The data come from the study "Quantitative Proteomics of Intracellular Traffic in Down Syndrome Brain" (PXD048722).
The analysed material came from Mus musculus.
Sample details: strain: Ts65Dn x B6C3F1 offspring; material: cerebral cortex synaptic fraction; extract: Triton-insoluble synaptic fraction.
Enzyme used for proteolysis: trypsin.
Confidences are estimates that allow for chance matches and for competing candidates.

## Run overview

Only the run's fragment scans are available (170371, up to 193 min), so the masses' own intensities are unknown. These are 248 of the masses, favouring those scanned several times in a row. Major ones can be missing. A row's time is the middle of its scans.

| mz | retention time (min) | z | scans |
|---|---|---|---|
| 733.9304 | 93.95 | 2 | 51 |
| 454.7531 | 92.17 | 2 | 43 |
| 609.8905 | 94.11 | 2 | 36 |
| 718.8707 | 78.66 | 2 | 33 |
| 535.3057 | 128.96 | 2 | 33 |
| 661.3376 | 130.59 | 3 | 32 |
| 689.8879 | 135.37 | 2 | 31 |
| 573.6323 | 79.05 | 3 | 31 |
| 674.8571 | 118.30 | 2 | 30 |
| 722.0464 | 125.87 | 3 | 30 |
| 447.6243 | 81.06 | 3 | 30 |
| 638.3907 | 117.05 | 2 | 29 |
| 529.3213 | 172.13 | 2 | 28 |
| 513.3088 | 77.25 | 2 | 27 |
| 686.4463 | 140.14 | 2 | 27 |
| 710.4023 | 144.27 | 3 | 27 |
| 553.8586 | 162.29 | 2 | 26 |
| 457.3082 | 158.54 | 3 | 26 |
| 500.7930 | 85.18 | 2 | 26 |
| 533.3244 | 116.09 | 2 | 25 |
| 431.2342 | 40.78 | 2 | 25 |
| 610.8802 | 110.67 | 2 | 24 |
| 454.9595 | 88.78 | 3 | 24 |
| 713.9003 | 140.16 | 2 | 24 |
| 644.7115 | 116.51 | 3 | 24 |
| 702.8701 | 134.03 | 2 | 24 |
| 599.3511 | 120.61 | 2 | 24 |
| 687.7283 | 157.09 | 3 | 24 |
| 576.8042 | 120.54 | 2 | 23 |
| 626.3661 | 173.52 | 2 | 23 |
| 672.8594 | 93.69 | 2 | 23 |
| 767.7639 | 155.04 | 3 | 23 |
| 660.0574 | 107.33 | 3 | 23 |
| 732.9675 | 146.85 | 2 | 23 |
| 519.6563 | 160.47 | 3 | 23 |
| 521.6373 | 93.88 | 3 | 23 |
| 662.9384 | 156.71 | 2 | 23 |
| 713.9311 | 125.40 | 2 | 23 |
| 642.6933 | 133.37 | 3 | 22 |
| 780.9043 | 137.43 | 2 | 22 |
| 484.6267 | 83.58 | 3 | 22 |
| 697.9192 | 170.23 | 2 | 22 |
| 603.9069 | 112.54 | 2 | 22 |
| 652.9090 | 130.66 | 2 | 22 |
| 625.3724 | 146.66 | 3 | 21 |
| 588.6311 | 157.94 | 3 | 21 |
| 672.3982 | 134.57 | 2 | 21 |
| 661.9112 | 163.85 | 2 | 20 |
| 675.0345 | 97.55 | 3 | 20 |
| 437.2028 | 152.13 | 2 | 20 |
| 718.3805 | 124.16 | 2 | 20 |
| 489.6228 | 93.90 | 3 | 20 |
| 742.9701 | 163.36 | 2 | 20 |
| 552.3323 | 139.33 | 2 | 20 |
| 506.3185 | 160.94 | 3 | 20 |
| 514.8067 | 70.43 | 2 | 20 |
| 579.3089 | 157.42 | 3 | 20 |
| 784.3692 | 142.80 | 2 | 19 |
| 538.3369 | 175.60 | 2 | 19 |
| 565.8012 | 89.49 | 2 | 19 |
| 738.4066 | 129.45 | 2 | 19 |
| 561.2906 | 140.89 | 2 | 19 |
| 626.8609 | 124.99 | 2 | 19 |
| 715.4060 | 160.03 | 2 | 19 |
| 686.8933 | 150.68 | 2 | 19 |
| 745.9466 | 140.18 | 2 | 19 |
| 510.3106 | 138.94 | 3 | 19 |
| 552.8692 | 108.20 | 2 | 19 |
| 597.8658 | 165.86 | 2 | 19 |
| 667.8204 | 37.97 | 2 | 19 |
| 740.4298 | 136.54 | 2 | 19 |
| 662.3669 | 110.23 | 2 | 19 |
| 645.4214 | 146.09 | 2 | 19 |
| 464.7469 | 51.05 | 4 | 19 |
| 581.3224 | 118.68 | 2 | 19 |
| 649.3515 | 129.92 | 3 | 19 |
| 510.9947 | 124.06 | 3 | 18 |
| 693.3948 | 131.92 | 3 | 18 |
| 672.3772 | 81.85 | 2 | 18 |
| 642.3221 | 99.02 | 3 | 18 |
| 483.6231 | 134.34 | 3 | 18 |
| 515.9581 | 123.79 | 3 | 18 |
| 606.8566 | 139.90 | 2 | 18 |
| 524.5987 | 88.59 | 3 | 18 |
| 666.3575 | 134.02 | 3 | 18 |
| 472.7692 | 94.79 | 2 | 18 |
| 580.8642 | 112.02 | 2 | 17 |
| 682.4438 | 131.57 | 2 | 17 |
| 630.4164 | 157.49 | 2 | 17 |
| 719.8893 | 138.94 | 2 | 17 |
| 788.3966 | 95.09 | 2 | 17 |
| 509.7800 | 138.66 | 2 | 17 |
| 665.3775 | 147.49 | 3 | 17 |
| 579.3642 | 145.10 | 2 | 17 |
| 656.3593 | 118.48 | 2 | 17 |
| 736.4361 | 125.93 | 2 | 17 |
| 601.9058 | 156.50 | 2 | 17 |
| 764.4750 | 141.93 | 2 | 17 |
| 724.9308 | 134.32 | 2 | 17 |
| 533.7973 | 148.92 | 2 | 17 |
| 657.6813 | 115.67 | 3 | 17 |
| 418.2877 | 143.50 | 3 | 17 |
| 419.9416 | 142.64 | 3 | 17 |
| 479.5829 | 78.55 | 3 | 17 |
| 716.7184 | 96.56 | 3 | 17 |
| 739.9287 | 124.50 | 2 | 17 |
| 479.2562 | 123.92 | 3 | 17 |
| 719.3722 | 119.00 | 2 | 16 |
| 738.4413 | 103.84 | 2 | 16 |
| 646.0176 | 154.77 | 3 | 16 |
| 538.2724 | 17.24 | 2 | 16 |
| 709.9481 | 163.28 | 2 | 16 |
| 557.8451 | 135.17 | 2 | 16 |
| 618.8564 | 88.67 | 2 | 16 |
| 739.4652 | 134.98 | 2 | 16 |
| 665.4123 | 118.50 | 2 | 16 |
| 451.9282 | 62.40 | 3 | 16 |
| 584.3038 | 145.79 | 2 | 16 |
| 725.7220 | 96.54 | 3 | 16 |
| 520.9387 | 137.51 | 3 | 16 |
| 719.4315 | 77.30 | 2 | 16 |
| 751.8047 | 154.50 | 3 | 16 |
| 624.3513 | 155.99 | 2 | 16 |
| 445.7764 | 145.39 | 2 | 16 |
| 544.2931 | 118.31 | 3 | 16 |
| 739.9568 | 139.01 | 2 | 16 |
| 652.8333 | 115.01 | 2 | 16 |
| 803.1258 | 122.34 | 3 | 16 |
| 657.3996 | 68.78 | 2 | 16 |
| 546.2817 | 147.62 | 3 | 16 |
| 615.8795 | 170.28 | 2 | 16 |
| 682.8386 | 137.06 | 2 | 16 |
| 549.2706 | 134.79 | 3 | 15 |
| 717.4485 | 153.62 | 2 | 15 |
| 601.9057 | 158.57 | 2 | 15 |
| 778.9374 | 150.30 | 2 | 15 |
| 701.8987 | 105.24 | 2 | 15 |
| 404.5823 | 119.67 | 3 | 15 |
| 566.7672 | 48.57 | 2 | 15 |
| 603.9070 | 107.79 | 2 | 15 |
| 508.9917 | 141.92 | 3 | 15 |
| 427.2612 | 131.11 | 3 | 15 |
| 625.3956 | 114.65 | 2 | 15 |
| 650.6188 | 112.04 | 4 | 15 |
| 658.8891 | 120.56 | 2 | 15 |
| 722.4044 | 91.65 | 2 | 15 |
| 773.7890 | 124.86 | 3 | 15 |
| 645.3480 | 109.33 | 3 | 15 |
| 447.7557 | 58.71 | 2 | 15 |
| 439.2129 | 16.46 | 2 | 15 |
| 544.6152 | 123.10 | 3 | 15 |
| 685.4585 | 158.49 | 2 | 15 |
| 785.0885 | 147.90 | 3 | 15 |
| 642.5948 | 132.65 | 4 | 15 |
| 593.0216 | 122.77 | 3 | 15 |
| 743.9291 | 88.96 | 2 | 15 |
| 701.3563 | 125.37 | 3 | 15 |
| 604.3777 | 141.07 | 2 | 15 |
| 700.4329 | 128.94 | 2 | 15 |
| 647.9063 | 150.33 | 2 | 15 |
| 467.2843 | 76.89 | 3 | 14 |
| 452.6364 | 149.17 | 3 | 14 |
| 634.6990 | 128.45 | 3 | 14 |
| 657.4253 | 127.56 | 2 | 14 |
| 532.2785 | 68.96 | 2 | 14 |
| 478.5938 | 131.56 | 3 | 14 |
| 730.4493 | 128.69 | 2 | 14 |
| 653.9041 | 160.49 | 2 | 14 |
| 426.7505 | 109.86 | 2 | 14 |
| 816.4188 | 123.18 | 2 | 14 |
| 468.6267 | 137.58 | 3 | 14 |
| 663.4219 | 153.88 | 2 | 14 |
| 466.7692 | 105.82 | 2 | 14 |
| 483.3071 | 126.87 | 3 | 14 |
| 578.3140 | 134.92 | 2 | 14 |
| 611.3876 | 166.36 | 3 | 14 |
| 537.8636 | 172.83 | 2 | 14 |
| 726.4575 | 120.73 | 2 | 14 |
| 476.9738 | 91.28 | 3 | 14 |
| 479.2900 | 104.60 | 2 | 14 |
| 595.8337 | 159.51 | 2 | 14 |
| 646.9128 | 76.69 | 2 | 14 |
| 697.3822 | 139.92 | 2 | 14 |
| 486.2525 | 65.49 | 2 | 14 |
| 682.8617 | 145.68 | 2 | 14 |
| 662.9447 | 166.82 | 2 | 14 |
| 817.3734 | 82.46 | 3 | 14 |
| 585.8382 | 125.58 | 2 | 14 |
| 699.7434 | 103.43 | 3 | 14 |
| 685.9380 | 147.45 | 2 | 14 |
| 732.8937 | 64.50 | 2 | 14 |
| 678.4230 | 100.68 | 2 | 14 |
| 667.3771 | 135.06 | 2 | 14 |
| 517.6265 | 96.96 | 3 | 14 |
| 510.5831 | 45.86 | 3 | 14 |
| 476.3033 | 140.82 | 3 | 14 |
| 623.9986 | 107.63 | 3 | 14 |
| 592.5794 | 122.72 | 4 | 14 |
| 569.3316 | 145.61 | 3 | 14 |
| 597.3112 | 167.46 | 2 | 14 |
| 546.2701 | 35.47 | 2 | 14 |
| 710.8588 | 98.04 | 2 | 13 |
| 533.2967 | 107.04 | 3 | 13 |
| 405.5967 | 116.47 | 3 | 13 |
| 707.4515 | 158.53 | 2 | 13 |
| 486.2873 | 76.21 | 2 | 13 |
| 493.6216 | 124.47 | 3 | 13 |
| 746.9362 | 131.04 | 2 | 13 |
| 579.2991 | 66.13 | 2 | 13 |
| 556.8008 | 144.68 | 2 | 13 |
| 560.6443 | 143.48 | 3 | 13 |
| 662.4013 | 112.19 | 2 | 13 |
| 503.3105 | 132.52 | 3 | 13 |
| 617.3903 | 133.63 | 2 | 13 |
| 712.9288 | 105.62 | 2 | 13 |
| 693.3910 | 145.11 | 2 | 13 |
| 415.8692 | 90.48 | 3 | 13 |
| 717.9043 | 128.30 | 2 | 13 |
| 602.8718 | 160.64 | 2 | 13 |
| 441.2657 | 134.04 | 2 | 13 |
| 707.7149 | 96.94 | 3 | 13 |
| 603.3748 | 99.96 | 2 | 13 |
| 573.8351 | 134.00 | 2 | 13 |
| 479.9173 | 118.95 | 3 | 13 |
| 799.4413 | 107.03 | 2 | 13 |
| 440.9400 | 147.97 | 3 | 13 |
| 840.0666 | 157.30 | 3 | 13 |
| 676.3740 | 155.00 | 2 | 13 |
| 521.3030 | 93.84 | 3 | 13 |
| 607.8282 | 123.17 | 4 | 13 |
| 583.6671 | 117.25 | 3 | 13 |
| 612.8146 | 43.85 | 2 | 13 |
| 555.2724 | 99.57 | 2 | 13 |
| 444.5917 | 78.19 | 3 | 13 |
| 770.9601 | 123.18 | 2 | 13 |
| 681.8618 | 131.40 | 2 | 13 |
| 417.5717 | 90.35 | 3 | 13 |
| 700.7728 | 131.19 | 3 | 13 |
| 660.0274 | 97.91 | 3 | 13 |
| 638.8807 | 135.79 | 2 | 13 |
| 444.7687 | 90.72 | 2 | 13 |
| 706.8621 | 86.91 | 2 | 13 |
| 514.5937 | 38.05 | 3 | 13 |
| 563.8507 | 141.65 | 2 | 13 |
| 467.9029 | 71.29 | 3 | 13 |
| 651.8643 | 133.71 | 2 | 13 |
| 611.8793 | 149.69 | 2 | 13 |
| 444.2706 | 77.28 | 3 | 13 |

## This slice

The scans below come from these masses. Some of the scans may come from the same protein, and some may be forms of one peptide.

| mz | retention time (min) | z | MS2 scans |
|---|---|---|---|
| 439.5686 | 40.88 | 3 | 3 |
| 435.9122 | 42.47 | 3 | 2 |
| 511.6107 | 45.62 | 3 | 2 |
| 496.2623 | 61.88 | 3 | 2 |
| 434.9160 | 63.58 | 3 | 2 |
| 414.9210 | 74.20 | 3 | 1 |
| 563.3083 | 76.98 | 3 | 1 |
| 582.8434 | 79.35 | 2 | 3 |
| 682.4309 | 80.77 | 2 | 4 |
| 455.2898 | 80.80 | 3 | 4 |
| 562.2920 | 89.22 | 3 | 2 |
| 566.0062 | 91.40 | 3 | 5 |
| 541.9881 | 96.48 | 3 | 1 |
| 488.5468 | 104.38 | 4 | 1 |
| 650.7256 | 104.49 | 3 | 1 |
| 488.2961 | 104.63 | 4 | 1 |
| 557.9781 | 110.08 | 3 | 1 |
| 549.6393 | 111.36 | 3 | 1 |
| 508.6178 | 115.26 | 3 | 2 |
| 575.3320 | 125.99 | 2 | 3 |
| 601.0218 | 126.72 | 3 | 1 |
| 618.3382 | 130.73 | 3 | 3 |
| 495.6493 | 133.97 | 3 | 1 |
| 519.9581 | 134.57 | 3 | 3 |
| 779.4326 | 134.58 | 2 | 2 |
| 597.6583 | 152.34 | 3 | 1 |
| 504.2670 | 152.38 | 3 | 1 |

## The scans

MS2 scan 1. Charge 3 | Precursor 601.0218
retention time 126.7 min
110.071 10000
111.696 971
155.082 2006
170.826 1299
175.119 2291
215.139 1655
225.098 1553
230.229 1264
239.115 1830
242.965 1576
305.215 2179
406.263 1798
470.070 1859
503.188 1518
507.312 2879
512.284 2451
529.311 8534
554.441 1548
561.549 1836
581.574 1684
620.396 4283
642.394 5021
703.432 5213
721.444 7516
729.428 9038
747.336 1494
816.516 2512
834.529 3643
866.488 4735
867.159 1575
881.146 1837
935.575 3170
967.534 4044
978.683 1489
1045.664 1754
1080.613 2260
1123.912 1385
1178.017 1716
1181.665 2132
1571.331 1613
Ranking:
  (+304.21)-TTLTLTHSLPGISR	very high
From: Dedicator of cytokinesis protein 3 (Dock3, Q8CIQ7)
Marked peaks:
  110.07 immonium H
  155.08 internal-PG
  175.12 y1
  215.14 internal-TL
  225.10 internal-HS
  239.12 internal-TH
  305.22 whole tag
  406.26 b1
  507.31 b2
  512.28 y5-NH3
  529.31 y5
  620.40 b3
  642.39 y6
  703.43 b4-H2O
  721.44 b4
  729.43 y7
  816.52 b5-H2O
  834.53 b5
  866.49 y8
  935.58 b6
  967.53 y9
  1080.61 y10
  1181.67 y11

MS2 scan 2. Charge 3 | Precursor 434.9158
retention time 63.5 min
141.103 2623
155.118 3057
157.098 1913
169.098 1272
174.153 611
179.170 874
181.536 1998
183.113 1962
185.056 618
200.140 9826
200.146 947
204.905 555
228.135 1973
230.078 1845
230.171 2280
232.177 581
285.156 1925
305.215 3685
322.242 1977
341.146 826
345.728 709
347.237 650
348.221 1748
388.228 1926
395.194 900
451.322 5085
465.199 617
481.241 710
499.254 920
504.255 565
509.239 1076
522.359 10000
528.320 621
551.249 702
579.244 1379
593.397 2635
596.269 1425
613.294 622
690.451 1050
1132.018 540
Ranking:
  NIGVDNPAAK(+304.21)	very high
From: T-complex protein 1 subunit beta (Cct2, P80314)
Marked peaks:
  141.10 internal-PA-CO
  157.10 internal-GV
  169.10 internal-PA
  200.14 a2
  228.14 b2
  230.08 internal-DN
  285.16 b3
  305.22 whole tag
  345.73 y4²⁺
  451.32 y1
  481.24 b5-H2O
  499.25 b5
  522.36 y2
  593.40 y3
  596.27 b6-NH3
  613.29 b6
  690.45 y4

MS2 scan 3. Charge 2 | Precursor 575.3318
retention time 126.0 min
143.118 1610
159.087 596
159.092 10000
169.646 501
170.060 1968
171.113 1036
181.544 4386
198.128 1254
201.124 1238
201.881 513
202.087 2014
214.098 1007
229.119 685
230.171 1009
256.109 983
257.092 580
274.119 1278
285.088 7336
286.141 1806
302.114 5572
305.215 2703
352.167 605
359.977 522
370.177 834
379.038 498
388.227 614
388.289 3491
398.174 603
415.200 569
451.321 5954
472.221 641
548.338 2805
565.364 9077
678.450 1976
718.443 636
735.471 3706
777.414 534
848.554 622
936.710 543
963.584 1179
Ranking:
  WDLGLNK(+304.21)	very high
From: Regulator of nonsense transcripts 1 (Upf1, Q9EPU0)
Marked peaks:
  143.12 internal-LG-CO
  159.09 immonium W
  171.11 internal-LG
  201.12 internal-DL-CO
  229.12 internal-DL
  274.12 a2
  286.14 internal-DLG
  302.11 b2
  305.22 whole tag
  415.20 b3
  451.32 y1
  472.22 b4
  548.34 y2-NH3
  565.36 y2
  678.45 y3
  718.44 y4-NH3
  735.47 y4
  848.55 y5
  963.58 y6

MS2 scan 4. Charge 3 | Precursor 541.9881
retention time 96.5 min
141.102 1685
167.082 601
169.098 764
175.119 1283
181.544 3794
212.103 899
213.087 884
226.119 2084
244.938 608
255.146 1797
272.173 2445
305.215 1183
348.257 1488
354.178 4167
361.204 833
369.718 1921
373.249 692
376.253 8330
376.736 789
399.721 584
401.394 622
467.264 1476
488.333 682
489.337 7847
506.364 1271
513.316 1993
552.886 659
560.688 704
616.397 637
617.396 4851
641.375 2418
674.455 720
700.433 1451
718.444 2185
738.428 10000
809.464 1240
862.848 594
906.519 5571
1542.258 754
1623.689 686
Ranking:
  (+304.21)-ALQTPAPQQIPR	very high
From: Eukaryotic translation initiation factor 4 gamma, 3 (Eif4g3, A0AAA9WW03)
Marked peaks:
  141.10 internal-PA-CO
  169.10 internal-PA
  175.12 y1
  226.12 internal-PQ
  255.15 y2-NH3
  272.17 y2
  305.22 whole tag
  348.26 a1
  354.18 internal-PQQ
  361.20 y6-NH3²⁺
  369.72 y6²⁺
  376.25 b1
  467.26 internal-PQQI
  489.34 b2
  513.32 y4
  617.40 b3
  641.38 y5
  700.43 b4-H2O
  718.44 b4
  738.43 y6
  809.46 y7
  906.52 y8

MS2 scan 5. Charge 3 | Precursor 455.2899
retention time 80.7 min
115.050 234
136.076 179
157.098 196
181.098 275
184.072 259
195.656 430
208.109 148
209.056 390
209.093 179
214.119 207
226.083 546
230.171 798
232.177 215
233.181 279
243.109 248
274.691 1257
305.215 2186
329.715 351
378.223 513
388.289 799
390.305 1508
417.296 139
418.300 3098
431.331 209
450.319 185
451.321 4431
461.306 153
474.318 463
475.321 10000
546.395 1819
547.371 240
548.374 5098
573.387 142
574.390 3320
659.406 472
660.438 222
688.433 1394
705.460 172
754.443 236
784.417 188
Ranking:
  (+304.21)-IGVNQPK(+304.21)	very high
From: T-complex protein 1 subunit beta (Cct2, P80314)
Marked peaks:
  157.10 internal-GV
  214.12 internal-VN
  243.11 internal-NQ
  274.69 y2²⁺
  305.22 whole tag
  390.31 a1
  418.30 b1
  451.32 y1
  475.32 b2
  546.40 a3
  548.37 y2
  574.39 b3
  659.41 y3-NH3
  660.44 a4
  688.43 b4

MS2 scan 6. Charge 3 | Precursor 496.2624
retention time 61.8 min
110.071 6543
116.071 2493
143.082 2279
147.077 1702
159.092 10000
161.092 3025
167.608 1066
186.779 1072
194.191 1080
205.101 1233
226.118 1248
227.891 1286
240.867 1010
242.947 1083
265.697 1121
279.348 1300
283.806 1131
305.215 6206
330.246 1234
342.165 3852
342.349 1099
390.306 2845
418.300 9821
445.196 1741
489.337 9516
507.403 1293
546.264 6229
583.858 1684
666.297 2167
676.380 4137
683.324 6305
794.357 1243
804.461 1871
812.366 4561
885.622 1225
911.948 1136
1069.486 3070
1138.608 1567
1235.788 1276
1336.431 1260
Ranking:
  (+304.21)-LAWEHGRGEQ	very high
From: Dedicator of cytokinesis protein 3 (Dock3, Q8CIQ7)
Marked peaks:
  110.07 immonium H
  147.08 y1
  159.09 immonium W
  305.22 whole tag
  342.17 y6²⁺
  390.31 a1
  418.30 b1
  489.34 b2
  546.26 y5
  666.30 y6-NH3
  683.32 y6
  794.36 y7-H2O
  804.46 b4
  812.37 y7
  1069.49 y9

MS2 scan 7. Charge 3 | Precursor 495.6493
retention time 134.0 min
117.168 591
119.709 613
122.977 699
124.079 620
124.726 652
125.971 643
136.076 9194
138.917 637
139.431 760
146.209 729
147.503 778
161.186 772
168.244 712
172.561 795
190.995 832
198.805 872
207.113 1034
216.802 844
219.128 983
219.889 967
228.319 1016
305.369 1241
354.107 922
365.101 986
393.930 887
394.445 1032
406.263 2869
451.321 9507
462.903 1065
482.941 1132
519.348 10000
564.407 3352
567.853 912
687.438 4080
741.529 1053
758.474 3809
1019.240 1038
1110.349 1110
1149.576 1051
Ranking:
  (+304.21)-TLPAAYIK(+304.21)	very high
From: Regulating synaptic membrane exocytosis protein 4 (Rims4, P60191)
Marked peaks:
  136.08 immonium Y
  406.26 b1
  451.32 y1
  519.35 b2
  564.41 y2
  687.44 b4
  758.47 b5

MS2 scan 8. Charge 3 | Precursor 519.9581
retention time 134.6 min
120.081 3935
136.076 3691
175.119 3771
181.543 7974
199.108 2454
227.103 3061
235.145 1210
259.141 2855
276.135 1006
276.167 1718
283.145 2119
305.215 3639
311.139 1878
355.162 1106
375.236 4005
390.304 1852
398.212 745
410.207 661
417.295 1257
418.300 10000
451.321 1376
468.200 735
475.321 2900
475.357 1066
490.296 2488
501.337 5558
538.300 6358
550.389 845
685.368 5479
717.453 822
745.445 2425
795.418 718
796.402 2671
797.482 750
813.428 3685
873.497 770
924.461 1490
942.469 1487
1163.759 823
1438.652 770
Ranking:
  (+304.21)-LTPEQFYVTR	very high
From: Methionine-R-sulfoxide reductase B2, mitochondrial (Msrb2, Q78J03)
Marked peaks:
  120.08 immonium F
  136.08 immonium Y
  175.12 y1
  199.11 internal-TP
  227.10 internal-PE
  259.14 y2-NH3
  276.14 internal-QF
  276.17 y2
  283.15 internal-FY-CO
  305.22 whole tag
  311.14 internal-FY
  355.16 internal-PEQ
  375.24 y3
  390.30 a1
  398.21 y6-H2O²⁺
  410.21 internal-FYV
  418.30 b1
  501.34 b2-H2O
  538.30 y4
  685.37 y5
  717.45 a4
  745.45 b4
  795.42 y6-H2O
  796.40 y6-NH3
  813.43 y6
  873.50 b5
  924.46 y7-H2O
  942.47 y7

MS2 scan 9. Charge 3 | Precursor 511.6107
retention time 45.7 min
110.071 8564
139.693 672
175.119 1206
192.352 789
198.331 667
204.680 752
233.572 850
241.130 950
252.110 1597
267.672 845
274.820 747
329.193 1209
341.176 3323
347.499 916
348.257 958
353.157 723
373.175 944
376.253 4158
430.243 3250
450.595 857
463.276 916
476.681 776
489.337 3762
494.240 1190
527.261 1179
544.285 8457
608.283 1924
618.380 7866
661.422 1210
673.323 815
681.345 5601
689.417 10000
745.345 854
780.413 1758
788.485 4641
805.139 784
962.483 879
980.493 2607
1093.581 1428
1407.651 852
Ranking:
  (+304.21)-AIEAVHNTAM(+15.99)R	very high
From: NCK-interacting protein with SH3 domain (Nckipsd, Q9ESJ4)
Marked peaks:
  110.07 immonium H
  175.12 y1
  252.11 internal-HN
  329.19 y3-CH4SO
  341.18 y6-CH4SO²⁺
  348.26 a1
  353.16 internal-HNT
  373.18 y6²⁺
  376.25 b1
  430.24 y4-CH4SO
  463.28 b6²⁺
  489.34 b2
  494.24 y4
  544.29 y5-CH4SO
  608.28 y5
  618.38 b3
  661.42 a4
  681.35 y6-CH4SO
  689.42 b4
  745.35 y6
  780.41 y7-CH4SO
  788.49 b5
  980.49 y9-CH4SO
  1093.58 y10-CH4SO

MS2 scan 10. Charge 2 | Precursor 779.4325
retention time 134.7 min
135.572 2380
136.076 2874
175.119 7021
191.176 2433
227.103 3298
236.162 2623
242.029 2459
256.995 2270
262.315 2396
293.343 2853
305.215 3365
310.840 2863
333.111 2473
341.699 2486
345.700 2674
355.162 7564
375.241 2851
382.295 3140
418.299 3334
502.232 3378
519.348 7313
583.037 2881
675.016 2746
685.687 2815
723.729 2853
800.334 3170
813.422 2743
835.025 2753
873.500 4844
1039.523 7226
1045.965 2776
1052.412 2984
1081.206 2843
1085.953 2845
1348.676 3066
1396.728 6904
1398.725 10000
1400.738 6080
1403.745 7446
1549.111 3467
The same neutral mass as scan 8, at another charge and at about the same time. The peaks in common include scan 8's b1, b5, y1 and y6.
Ranking:
  (+304.21)-LTPEQFYVTR	very high
From: Methionine-R-sulfoxide reductase B2, mitochondrial (Msrb2, Q78J03)
Marked peaks:
  136.08 immonium Y
  175.12 y1
  305.22 whole tag
  355.16 internal-PEQ
  418.30 b1
  502.23 internal-PEQF
  519.35 b2
  813.42 y6
  873.50 b5
  1039.52 y8

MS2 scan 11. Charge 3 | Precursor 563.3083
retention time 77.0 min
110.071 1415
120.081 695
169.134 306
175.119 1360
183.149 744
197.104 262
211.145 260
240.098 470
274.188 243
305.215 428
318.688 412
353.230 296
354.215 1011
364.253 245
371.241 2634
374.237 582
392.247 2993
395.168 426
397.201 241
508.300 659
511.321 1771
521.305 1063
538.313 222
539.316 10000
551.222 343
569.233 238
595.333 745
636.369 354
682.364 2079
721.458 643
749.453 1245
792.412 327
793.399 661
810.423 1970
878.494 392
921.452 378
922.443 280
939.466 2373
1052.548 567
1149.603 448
Ranking:
  (+304.21)-SFPIEQSSHPVR	very high
From: WD repeat-containing protein 13 (Wdr13, Q91V09)
Marked peaks:
  110.07 immonium H
  120.08 immonium F
  175.12 y1
  183.15 internal-PI-CO
  211.15 internal-PI
  274.19 y2
  305.22 whole tag
  353.23 y3-H2O
  354.22 y3-NH3
  364.25 a1
  371.24 y3
  392.25 b1
  397.20 y7-NH3²⁺
  508.30 y4
  511.32 a2
  521.31 b2-H2O
  539.32 b2
  595.33 y5
  636.37 b3
  682.36 y6
  721.46 a4
  749.45 b4
  792.41 y7-H2O
  793.40 y7-NH3
  810.42 y7
  878.49 b5
  921.45 y8-H2O
  922.44 y8-NH3
  939.47 y8
  1052.55 y9
  1149.60 y10

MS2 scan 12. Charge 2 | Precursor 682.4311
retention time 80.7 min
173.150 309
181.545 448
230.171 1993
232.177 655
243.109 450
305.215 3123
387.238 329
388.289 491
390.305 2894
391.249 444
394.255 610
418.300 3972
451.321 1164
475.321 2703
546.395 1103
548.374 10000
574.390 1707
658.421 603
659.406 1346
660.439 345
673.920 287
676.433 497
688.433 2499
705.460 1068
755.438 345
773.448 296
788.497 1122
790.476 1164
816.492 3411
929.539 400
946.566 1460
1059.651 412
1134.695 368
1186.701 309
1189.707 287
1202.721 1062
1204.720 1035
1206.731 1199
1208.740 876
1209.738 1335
Same neutral mass as scan 5, at another charge and at about the same time. Recurring here: that scan's b1, b2, b3, b4, y1 and y2.
Ranking:
  (+304.21)-IGVNQPK(+304.21)	very high
From: T-complex protein 1 subunit beta (Cct2, P80314)
Marked peaks:
  243.11 internal-NQ
  305.22 whole tag
  390.31 a1
  418.30 b1
  451.32 y1
  475.32 b2
  546.40 a3
  548.37 y2
  574.39 b3
  658.42 y3-H2O
  659.41 y3-NH3
  660.44 a4
  673.92 precursor-NH3²⁺
  676.43 y3
  688.43 b4
  773.45 y4-NH3
  788.50 a5
  790.48 y4
  816.49 b5
  929.54 y6-NH3
  946.57 y6

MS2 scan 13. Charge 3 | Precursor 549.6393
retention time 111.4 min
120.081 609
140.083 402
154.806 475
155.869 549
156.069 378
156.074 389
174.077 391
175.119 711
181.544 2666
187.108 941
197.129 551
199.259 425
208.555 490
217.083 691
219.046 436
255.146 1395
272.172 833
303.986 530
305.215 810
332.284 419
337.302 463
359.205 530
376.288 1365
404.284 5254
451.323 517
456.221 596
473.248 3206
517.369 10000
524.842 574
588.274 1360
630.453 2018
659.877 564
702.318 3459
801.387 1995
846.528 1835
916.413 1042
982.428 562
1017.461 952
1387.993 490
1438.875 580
Ranking:
  (+304.21)-VLITDVNDNSPR	very high
From: Protocadherin 7 (Pcdh7, A0A0A6YY83)
Marked peaks:
  175.12 y1
  217.08 internal-TD
  255.15 y2-NH3
  272.17 y2
  305.22 whole tag
  359.21 y3
  376.29 a1
  404.28 b1
  456.22 y4-NH3
  473.25 y4
  517.37 b2
  588.27 y5
  630.45 b3
  702.32 y6
  801.39 y7
  846.53 b5
  916.41 y8
  1017.46 y9

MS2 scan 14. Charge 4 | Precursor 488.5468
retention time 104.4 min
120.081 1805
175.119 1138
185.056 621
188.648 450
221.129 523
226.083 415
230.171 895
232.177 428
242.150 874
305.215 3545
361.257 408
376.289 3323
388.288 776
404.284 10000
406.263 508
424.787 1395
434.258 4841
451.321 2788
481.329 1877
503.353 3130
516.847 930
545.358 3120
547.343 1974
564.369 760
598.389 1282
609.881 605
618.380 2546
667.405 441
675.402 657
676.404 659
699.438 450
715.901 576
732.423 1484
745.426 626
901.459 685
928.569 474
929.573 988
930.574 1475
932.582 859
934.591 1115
Ranking:
  (+304.21)-VVDNEGALQLK(+304.21)R at M+1	very high
From: WD repeat-containing protein 13 (Wdr13, Q91V09)
Marked peaks:
  175.12 y1
  242.15 internal-LQ
  305.22 whole tag
  376.29 a1
  404.28 b1
  424.79 y4²⁺
  481.33 y5²⁺
  503.35 b2
  516.85 y6²⁺
  545.36 y7²⁺
  609.88 y8²⁺
  618.38 b3
  715.90 y10-NH3²⁺
  732.42 b4
  901.46 b6-NH3

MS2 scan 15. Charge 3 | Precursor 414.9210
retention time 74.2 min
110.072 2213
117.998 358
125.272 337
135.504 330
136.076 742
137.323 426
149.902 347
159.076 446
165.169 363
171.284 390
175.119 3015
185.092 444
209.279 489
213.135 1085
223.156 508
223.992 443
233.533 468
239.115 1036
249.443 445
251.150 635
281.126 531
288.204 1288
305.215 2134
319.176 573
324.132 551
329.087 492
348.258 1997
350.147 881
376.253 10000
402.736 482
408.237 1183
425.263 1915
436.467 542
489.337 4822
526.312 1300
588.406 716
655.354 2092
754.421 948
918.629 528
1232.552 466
Ranking:
  (+304.21)-ALVETHLR	very high
From: TANK-binding kinase 1-binding protein 1 (Tbkbp1, A2A9T0)
Marked peaks:
  110.07 immonium H
  175.12 y1
  213.14 y3²⁺
  223.16 internal-HL-CO
  239.12 internal-TH
  251.15 internal-HL
  288.20 y2
  305.22 whole tag
  319.18 y5-H2O²⁺
  348.26 a1
  376.25 b1
  408.24 y3-NH3
  425.26 y3
  489.34 b2
  526.31 y4
  588.41 b3
  655.35 y5
  754.42 y6

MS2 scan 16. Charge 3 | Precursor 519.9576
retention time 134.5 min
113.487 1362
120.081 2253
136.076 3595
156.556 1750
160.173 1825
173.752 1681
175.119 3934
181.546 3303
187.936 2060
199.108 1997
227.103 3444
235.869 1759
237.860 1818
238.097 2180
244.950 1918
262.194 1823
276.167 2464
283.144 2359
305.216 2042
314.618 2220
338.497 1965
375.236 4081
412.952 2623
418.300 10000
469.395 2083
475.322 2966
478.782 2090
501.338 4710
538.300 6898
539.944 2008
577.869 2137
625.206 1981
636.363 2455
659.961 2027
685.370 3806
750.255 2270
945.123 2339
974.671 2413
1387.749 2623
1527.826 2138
Same precursor as scan 8 and at about the same time. The peaks in common include scan 8's b1, y1, y2, y3, y4 and y5.
Ranking:
  (+304.21)-LTPEQFYVTR	very high
From: Methionine-R-sulfoxide reductase B2, mitochondrial (Msrb2, Q78J03)
Marked peaks:
  120.08 immonium F
  136.08 immonium Y
  175.12 y1
  276.17 y2
  305.22 whole tag
  375.24 y3
  418.30 b1
  501.34 b2-H2O
  538.30 y4
  685.37 y5

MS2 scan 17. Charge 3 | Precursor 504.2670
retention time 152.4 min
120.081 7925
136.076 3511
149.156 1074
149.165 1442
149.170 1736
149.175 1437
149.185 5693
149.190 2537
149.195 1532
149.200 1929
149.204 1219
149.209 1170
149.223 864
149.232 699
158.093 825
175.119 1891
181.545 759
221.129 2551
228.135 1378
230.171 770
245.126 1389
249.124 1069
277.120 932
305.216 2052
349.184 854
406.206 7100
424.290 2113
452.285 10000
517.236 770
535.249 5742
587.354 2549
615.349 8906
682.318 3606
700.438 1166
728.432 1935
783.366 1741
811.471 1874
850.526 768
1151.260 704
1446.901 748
Ranking:
  (+304.21)-FYLTFEGSSR	very high
From: Isoform 6 of SH3-containing GRB2-like protein 3-interacting protein 1 (Sgip1, Q8VD37-6) (or a close relative)
Marked peaks:
  120.08 immonium F
  136.08 immonium Y
  158.09 y1-NH3
  175.12 y1
  221.13 internal-TF-CO
  245.13 y2-NH3
  249.12 internal-TF
  277.12 internal-FE
  305.22 whole tag
  349.18 y3
  406.21 y4
  424.29 a1
  452.29 b1
  517.24 y5-H2O
  535.25 y5
  587.35 a2
  615.35 b2
  682.32 y6
  700.44 a3
  728.43 b3
  783.37 y7
  811.47 b4-H2O

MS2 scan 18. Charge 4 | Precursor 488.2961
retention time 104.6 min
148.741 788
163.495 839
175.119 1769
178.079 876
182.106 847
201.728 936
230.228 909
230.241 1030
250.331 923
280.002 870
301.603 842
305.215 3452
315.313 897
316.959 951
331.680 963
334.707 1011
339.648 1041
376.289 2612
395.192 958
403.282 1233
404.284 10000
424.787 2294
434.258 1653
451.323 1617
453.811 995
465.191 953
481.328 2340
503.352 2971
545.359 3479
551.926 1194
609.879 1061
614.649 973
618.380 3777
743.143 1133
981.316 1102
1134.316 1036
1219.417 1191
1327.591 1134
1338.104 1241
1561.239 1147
Ranking:
  (+304.21)-VVDNEGALQLK(+304.21)R	very high
From: WD repeat-containing protein 13 (Wdr13, Q91V09)
Marked peaks:
  175.12 y1
  305.22 whole tag
  376.29 a1
  404.28 b1
  424.79 y4²⁺
  481.33 y5²⁺
  503.35 b2
  545.36 y7²⁺
  609.88 y8²⁺
  618.38 b3

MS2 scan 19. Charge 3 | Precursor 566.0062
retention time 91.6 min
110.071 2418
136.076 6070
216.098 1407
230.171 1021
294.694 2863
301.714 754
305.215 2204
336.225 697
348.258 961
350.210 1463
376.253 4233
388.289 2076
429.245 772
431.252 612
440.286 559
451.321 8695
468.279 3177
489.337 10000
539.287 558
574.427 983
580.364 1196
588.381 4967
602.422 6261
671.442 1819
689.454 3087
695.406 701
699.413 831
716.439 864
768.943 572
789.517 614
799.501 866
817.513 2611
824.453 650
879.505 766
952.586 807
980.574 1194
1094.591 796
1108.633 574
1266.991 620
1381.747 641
Ranking:
  (+304.21)-ALISQYQHK(+304.21)	very high
From: Dedicator of cytokinesis protein 3 (Dock3, Q8CIQ7)
Marked peaks:
  110.07 immonium H
  136.08 immonium Y
  216.10 internal-SQ
  294.69 y2²⁺
  305.22 whole tag
  348.26 a1
  350.21 y3-NH3²⁺
  376.25 b1
  451.32 y1
  489.34 b2
  539.29 y6-NH3²⁺
  574.43 a3
  588.38 y2
  602.42 b3
  671.44 b4-H2O
  689.45 b4
  699.41 y3-NH3
  716.44 y3
  789.52 a5
  799.50 b5-H2O
  817.51 b5
  879.51 y4
  952.59 a6
  980.57 b6
  1094.59 y6
  1108.63 b7

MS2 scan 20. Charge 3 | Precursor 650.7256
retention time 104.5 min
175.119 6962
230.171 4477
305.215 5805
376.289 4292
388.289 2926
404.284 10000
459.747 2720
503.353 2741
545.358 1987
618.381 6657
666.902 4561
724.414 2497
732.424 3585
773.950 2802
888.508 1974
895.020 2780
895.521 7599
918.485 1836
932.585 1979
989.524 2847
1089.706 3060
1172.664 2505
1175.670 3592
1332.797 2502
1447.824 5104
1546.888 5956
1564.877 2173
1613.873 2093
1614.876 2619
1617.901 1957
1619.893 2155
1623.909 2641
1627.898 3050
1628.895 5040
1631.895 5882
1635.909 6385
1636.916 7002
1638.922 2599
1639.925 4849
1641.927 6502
Same neutral mass as scan 18, in a different charge state and at about the same time. The peaks in common include that scan's b1, b2, b3, y1 and y7²⁺.
Ranking:
  (+304.21)-VVDNEGALQLK(+304.21)R	very high
From: WD repeat-containing protein 13 (Wdr13, Q91V09)
Marked peaks:
  175.12 y1
  305.22 whole tag
  376.29 a1
  404.28 b1
  503.35 b2
  545.36 y7²⁺
  618.38 b3
  666.90 y9²⁺
  724.41 y10²⁺
  732.42 b4
  773.95 y11²⁺
  918.49 b6
  989.52 b7
  1089.71 y7
  1332.80 y9
  1447.82 y10
  1546.89 y11

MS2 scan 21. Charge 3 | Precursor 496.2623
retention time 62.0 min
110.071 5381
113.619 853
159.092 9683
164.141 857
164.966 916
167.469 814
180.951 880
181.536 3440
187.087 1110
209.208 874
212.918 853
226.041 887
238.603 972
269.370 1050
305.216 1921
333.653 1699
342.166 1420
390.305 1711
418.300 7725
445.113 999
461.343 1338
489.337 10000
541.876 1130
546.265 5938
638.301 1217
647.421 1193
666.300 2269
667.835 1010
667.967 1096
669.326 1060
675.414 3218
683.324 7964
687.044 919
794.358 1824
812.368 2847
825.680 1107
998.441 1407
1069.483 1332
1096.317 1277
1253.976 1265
The same precursor as scan 6 and at about the same time. Shared peaks include scan 6's b1, b2, y5, y6, y6²⁺, y7 and y9.
Ranking:
  (+304.21)-LAWEHGRGEQ	very high
From: Dedicator of cytokinesis protein 3 (Dock3, Q8CIQ7)
Marked peaks:
  110.07 immonium H
  159.09 immonium W
  305.22 whole tag
  333.65 y6-NH3²⁺
  342.17 y6²⁺
  390.31 a1
  418.30 b1
  461.34 a2
  489.34 b2
  546.27 y5
  647.42 a3
  666.30 y6-NH3
  675.41 b3
  683.32 y6
  794.36 y7-H2O
  812.37 y7
  998.44 y8
  1069.48 y9

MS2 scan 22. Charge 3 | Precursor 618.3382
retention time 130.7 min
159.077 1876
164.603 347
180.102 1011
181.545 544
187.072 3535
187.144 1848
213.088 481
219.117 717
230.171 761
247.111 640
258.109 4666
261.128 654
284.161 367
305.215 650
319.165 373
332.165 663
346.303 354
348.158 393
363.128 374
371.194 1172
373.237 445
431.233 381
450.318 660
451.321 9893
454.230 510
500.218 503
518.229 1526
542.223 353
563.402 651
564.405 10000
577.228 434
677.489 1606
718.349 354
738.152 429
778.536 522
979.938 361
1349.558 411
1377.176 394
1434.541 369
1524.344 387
Ranking:
  DAALM(+15.99)VTNDGATILK(+304.21)	very high
From: T-complex protein 1 subunit beta (Cct2, P80314)
Marked peaks:
  159.08 a2
  187.07 b2
  219.12 internal-M(+15.99)V-CO
  247.11 internal-M(+15.99)V
  258.11 b3
  261.13 internal-LM(+15.99)
  305.22 whole tag
  332.17 internal-ALM(+15.99)
  348.16 internal-M(+15.99)VT
  371.19 b4
  431.23 internal-ALM(+15.99)V
  451.32 y1
  454.23 b5-CH4SO
  500.22 b5-H2O
  518.23 b5
  564.41 y2
  677.49 y3
  718.35 b7
  778.54 y4

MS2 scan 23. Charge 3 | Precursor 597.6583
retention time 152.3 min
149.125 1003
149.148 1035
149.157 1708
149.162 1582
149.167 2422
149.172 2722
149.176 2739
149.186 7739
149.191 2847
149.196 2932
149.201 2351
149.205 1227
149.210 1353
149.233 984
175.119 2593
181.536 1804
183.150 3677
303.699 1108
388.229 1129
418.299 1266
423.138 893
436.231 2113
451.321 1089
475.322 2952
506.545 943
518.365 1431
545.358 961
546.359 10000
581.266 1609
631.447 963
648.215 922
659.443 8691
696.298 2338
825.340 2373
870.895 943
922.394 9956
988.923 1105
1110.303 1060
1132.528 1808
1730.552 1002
Ranking:
  (+304.21)-LGALPLPEDNYER	very high
From: Protocadherin 7 (Pcdh7, A0A0A6YY83)
Marked peaks:
  175.12 y1
  418.30 b1
  475.32 b2
  518.37 a3
  546.36 b3
  581.27 y4
  631.45 a4
  659.44 b4
  696.30 y5
  825.34 y6
  922.39 y7
  1132.53 y9

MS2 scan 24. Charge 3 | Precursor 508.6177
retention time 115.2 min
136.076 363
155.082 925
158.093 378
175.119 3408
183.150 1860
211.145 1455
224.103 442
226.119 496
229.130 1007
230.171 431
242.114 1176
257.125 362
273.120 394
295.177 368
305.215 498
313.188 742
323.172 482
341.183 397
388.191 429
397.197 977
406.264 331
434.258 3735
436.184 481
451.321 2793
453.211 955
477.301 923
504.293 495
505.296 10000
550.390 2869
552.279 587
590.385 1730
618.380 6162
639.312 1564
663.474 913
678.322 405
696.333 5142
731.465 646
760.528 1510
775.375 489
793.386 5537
Ranking:
  (+304.21)-EAIIPGSVYDR	very high
From: Regulator of nonsense transcripts 1 (Upf1, Q9EPU0)
Marked peaks:
  136.08 immonium Y
  155.08 internal-PG
  158.09 y1-NH3
  175.12 y1
  183.15 internal-IP-CO
  211.15 internal-IP
  224.10 internal-PGS-H2O
  242.11 internal-PGS
  273.12 y2-NH3
  305.22 whole tag
  341.18 internal-PGSV
  388.19 y7-H2O²⁺
  397.20 y7²⁺
  406.26 a1
  434.26 b1
  436.18 y3-NH3
  453.21 y3
  477.30 a2
  505.30 b2
  552.28 y4
  590.39 a3
  618.38 b3
  639.31 y5
  678.32 y6-H2O
  696.33 y6
  731.47 b4
  775.38 y7-H2O
  793.39 y7

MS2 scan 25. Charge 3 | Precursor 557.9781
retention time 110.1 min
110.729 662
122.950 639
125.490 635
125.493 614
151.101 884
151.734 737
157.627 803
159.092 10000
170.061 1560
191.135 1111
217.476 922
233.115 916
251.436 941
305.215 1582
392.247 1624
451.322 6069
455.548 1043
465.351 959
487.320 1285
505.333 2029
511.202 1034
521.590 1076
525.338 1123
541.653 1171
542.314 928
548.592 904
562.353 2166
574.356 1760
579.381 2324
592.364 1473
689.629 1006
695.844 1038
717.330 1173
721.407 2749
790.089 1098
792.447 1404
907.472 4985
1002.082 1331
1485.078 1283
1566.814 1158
Ranking:
  (+304.21)-SLSEADWQK(+304.21)	very high
From: Methionine-R-sulfoxide reductase B2, mitochondrial (Msrb2, Q78J03)
Marked peaks:
  159.09 immonium W
  305.22 whole tag
  392.25 b1
  451.32 y1
  487.32 b2-H2O
  505.33 b2
  562.35 y2-NH3
  574.36 b3-H2O
  579.38 y2
  592.36 b3
  721.41 b4
  792.45 b5
  907.47 b6

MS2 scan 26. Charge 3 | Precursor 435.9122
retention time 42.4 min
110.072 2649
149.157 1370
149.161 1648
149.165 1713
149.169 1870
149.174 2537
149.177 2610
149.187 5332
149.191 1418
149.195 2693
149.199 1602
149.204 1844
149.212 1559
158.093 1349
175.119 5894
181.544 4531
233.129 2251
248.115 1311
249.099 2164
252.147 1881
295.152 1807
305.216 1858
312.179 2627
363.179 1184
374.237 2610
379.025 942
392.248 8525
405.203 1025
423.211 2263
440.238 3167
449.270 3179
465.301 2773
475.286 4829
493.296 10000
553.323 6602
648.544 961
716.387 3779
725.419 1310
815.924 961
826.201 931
Ranking:
  (+304.21)-STPYLQHR	very high
From: NCK-interacting protein with SH3 domain (Nckipsd, Q9ESJ4)
Marked peaks:
  110.07 immonium H
  158.09 y1-NH3
  175.12 y1
  295.15 y2-NH3
  305.22 whole tag
  312.18 y2
  392.25 b1
  423.21 y3-NH3
  440.24 y3
  465.30 a2
  475.29 b2-H2O
  493.30 b2
  553.32 y4
  716.39 y5

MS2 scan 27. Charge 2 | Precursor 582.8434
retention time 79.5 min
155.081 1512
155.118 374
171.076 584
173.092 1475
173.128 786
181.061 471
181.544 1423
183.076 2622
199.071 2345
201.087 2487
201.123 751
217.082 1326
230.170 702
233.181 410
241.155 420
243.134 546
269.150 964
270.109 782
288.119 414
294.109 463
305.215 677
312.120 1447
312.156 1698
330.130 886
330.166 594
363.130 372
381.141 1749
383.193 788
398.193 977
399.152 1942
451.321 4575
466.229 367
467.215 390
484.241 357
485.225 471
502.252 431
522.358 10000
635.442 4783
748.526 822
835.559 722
Ranking:
  EAESLIAK(+304.21)	very high
From: T-complex protein 1 subunit beta (Cct2, P80314)
Marked peaks:
  173.09 a2
  173.13 internal-SL-CO
  183.08 b2-H2O
  199.07 internal-ES-H2O
  201.09 b2
  201.12 internal-SL
  217.08 internal-ES
  270.11 internal-AES-H2O
  288.12 internal-AES
  305.22 whole tag
  312.12 b3-H2O
  312.16 internal-ESL-H2O
  330.13 b3
  330.17 internal-ESL
  399.15 b4-H2O
  451.32 y1
  522.36 y2
  635.44 y3
  748.53 y4
  835.56 y5

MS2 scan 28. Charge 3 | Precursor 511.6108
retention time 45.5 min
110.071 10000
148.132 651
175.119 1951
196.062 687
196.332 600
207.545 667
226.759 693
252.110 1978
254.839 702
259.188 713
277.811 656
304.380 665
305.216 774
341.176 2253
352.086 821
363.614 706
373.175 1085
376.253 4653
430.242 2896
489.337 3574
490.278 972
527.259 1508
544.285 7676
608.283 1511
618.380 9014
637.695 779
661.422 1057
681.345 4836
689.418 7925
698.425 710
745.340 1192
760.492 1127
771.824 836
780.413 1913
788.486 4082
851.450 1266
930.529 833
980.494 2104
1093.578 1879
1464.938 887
Same precursor as scan 9 and at about the same time. Recurring here: scan 9's b2, b3, b4, b5, y1, y5, y6 and y6²⁺.
Ranking:
  (+304.21)-AIEAVHNTAM(+15.99)R	very high
From: NCK-interacting protein with SH3 domain (Nckipsd, Q9ESJ4)
Marked peaks:
  110.07 immonium H
  175.12 y1
  252.11 internal-HN
  305.22 whole tag
  341.18 y6-CH4SO²⁺
  373.18 y6²⁺
  376.25 b1
  430.24 y4-CH4SO
  489.34 b2
  490.28 precursor-CH4SO³⁺
  544.29 y5-CH4SO
  608.28 y5
  618.38 b3
  661.42 a4
  681.35 y6-CH4SO
  689.42 b4
  745.34 y6
  760.49 a5
  780.41 y7-CH4SO
  788.49 b5
  851.45 y8-CH4SO
  980.49 y9-CH4SO
  1093.58 y10-CH4SO

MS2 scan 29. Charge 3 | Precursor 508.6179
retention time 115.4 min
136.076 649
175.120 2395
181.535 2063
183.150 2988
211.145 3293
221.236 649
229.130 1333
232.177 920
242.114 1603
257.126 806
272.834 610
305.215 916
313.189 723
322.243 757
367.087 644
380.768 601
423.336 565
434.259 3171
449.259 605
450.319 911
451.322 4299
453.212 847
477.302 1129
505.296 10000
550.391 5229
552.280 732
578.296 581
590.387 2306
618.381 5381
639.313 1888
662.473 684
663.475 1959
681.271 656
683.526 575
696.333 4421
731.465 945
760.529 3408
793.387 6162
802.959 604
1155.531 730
Same precursor as scan 24 and at about the same time. Recurring here: scan 24's b3, b4, y1, y3, y4, y5, y6 and y7.
Ranking:
  (+304.21)-EAIIPGSVYDR	very high
From: Regulator of nonsense transcripts 1 (Upf1, Q9EPU0)
Marked peaks:
  136.08 immonium Y
  175.12 y1
  183.15 internal-IP-CO
  211.15 internal-IP
  242.11 internal-PGS
  305.22 whole tag
  434.26 b1
  453.21 y3
  477.30 a2
  505.30 b2
  552.28 y4
  590.39 a3
  618.38 b3
  639.31 y5
  696.33 y6
  731.47 b4
  793.39 y7

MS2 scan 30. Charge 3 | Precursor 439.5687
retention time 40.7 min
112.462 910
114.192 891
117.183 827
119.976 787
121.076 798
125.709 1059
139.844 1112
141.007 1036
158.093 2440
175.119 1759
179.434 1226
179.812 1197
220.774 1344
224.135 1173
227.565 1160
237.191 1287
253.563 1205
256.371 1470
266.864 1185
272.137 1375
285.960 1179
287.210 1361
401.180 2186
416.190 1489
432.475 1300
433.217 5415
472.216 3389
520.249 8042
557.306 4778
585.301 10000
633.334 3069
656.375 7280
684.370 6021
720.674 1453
Ranking:
  DREALVISGSGGR	very high
From: NCK-interacting protein with SH3 domain (Nckipsd, Q9ESJ4)
Marked peaks:
  158.09 y1-NH3
  175.12 y1
  272.14 b2
  401.18 b3
  416.19 y5-NH3
  433.22 y5
  472.22 b4
  520.25 y6
  557.31 a5
  585.30 b5
  633.33 y7
  656.38 a6
  684.37 b6

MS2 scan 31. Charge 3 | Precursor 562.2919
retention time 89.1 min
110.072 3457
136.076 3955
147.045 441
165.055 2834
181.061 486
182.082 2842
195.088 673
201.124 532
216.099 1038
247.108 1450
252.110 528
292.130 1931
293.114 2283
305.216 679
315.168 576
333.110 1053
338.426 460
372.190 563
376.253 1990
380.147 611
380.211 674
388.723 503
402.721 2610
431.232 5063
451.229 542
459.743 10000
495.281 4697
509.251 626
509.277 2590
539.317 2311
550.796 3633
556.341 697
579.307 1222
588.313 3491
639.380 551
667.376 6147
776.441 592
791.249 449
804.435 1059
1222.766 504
Ranking:
  (+304.21)-AYQHGGVTGLSQY	very high
From: Regulator of nonsense transcripts 1 (Upf1, Q9EPU0)
Marked peaks:
  110.07 immonium H
  136.08 immonium Y
  182.08 y1
  195.09 internal-HG
  201.12 internal-VT
  216.10 internal-SQ
  252.11 internal-HGG
  292.13 y2-H2O
  293.11 y2-NH3
  305.22 whole tag
  315.17 internal-GGVT
  376.25 b1
  380.15 y3-NH3
  402.72 b4²⁺
  431.23 b5²⁺
  451.23 b6-NH3²⁺
  459.74 b6²⁺
  509.28 b7²⁺
  539.32 b2
  550.80 b8-H2O²⁺
  579.31 b9-H2O²⁺
  588.31 b9²⁺
  639.38 a3
  667.38 b3
  776.44 a4
  804.44 b4

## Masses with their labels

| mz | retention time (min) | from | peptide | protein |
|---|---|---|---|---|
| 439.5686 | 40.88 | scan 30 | DREALVISGSGGR | Nckipsd |
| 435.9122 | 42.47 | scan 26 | (+304.21)-STPYLQHR | Nckipsd |
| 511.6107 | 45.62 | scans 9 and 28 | (+304.21)-AIEAVHNTAM(+15.99)R | Nckipsd |
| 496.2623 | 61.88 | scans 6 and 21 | (+304.21)-LAWEHGRGEQ | Dock3 |
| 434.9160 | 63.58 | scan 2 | NIGVDNPAAK(+304.21) | Cct2 |
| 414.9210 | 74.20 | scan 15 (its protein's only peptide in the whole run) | (+304.21)-ALVETHLR | Tbkbp1 (rests on one peptide) |
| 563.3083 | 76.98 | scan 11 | (+304.21)-SFPIEQSSHPVR | Wdr13 |
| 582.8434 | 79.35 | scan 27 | EAESLIAK(+304.21) | Cct2 |
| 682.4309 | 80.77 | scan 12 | (+304.21)-IGVNQPK(+304.21) | Cct2 |
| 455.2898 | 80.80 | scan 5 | (+304.21)-IGVNQPK(+304.21) | Cct2 |
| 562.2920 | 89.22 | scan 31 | (+304.21)-AYQHGGVTGLSQY | Upf1 |
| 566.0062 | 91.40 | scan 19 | (+304.21)-ALISQYQHK(+304.21) | Dock3 |
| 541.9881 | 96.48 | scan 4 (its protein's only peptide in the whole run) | (+304.21)-ALQTPAPQQIPR | Eif4g3 (rests on one peptide) |
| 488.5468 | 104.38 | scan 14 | (+304.21)-VVDNEGALQLK(+304.21)R at M+1 | Wdr13 |
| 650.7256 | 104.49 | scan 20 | (+304.21)-VVDNEGALQLK(+304.21)R | Wdr13 |
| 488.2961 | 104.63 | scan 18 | (+304.21)-VVDNEGALQLK(+304.21)R | Wdr13 |
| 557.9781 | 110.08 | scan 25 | (+304.21)-SLSEADWQK(+304.21) | Msrb2 |
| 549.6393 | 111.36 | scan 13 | (+304.21)-VLITDVNDNSPR | Pcdh7 |
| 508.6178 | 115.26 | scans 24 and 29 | (+304.21)-EAIIPGSVYDR | Upf1 |
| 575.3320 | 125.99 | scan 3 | WDLGLNK(+304.21) | Upf1 |
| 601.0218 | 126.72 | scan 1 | (+304.21)-TTLTLTHSLPGISR | Dock3 |
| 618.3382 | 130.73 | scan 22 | DAALM(+15.99)VTNDGATILK(+304.21) | Cct2 |
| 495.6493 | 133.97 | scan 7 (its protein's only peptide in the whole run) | (+304.21)-TLPAAYIK(+304.21) | Rims4 (rests on one peptide) |
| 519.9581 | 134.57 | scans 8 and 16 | (+304.21)-LTPEQFYVTR | Msrb2 |
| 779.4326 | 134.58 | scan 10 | (+304.21)-LTPEQFYVTR | Msrb2 |
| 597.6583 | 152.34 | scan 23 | (+304.21)-LGALPLPEDNYER | Pcdh7 |
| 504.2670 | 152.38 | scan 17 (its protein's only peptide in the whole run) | (+304.21)-FYLTFEGSSR | Sgip1 (or a close relative) (rests on one peptide) |

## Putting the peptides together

- Scans 1, 6, 19 and 21: 3 peptides of Dedicator of cytokinesis protein 3 (Dock3, Q8CIQ7). These scans cover residues 1476-1489, 1520-1528 and 2018-2027 of its 2027 residues.
- Scans 2, 5, 12, 22 and 27: 4 peptides of T-complex protein 1 subunit beta (Cct2, P80314). These scans cover residues 58-82, 112-119 and 224-230 of its 535 residues.
- Scans 3, 24, 29 and 31: 3 peptides of Regulator of nonsense transcripts 1 (Upf1, Q9EPU0). These scans cover residues 328-334, 945-955 and 1112-1124 of its 1124 residues.
- Scans 8, 10, 16 and 25: 2 peptides of Methionine-R-sulfoxide reductase B2, mitochondrial (Msrb2, Q78J03). These scans cover residues 41-49 and 51-60 of its 175 residues.
- Scans 9, 26, 28 and 30: 3 peptides of NCK-interacting protein with SH3 domain (Nckipsd, Q9ESJ4). These scans cover residues 70-80, 183-195 and 662-669 of its 714 residues.
- Scans 11, 14, 18 and 20: 2 peptides of WD repeat-containing protein 13 (Wdr13, Q91V09). These scans cover residues 386-409 of its 485 residues.
- Scans 13 and 23: 2 peptides of Protocadherin 7 (Pcdh7, A0A0A6YY83). These scans cover residues 296-307 and 1103-1115 of its 1255 residues.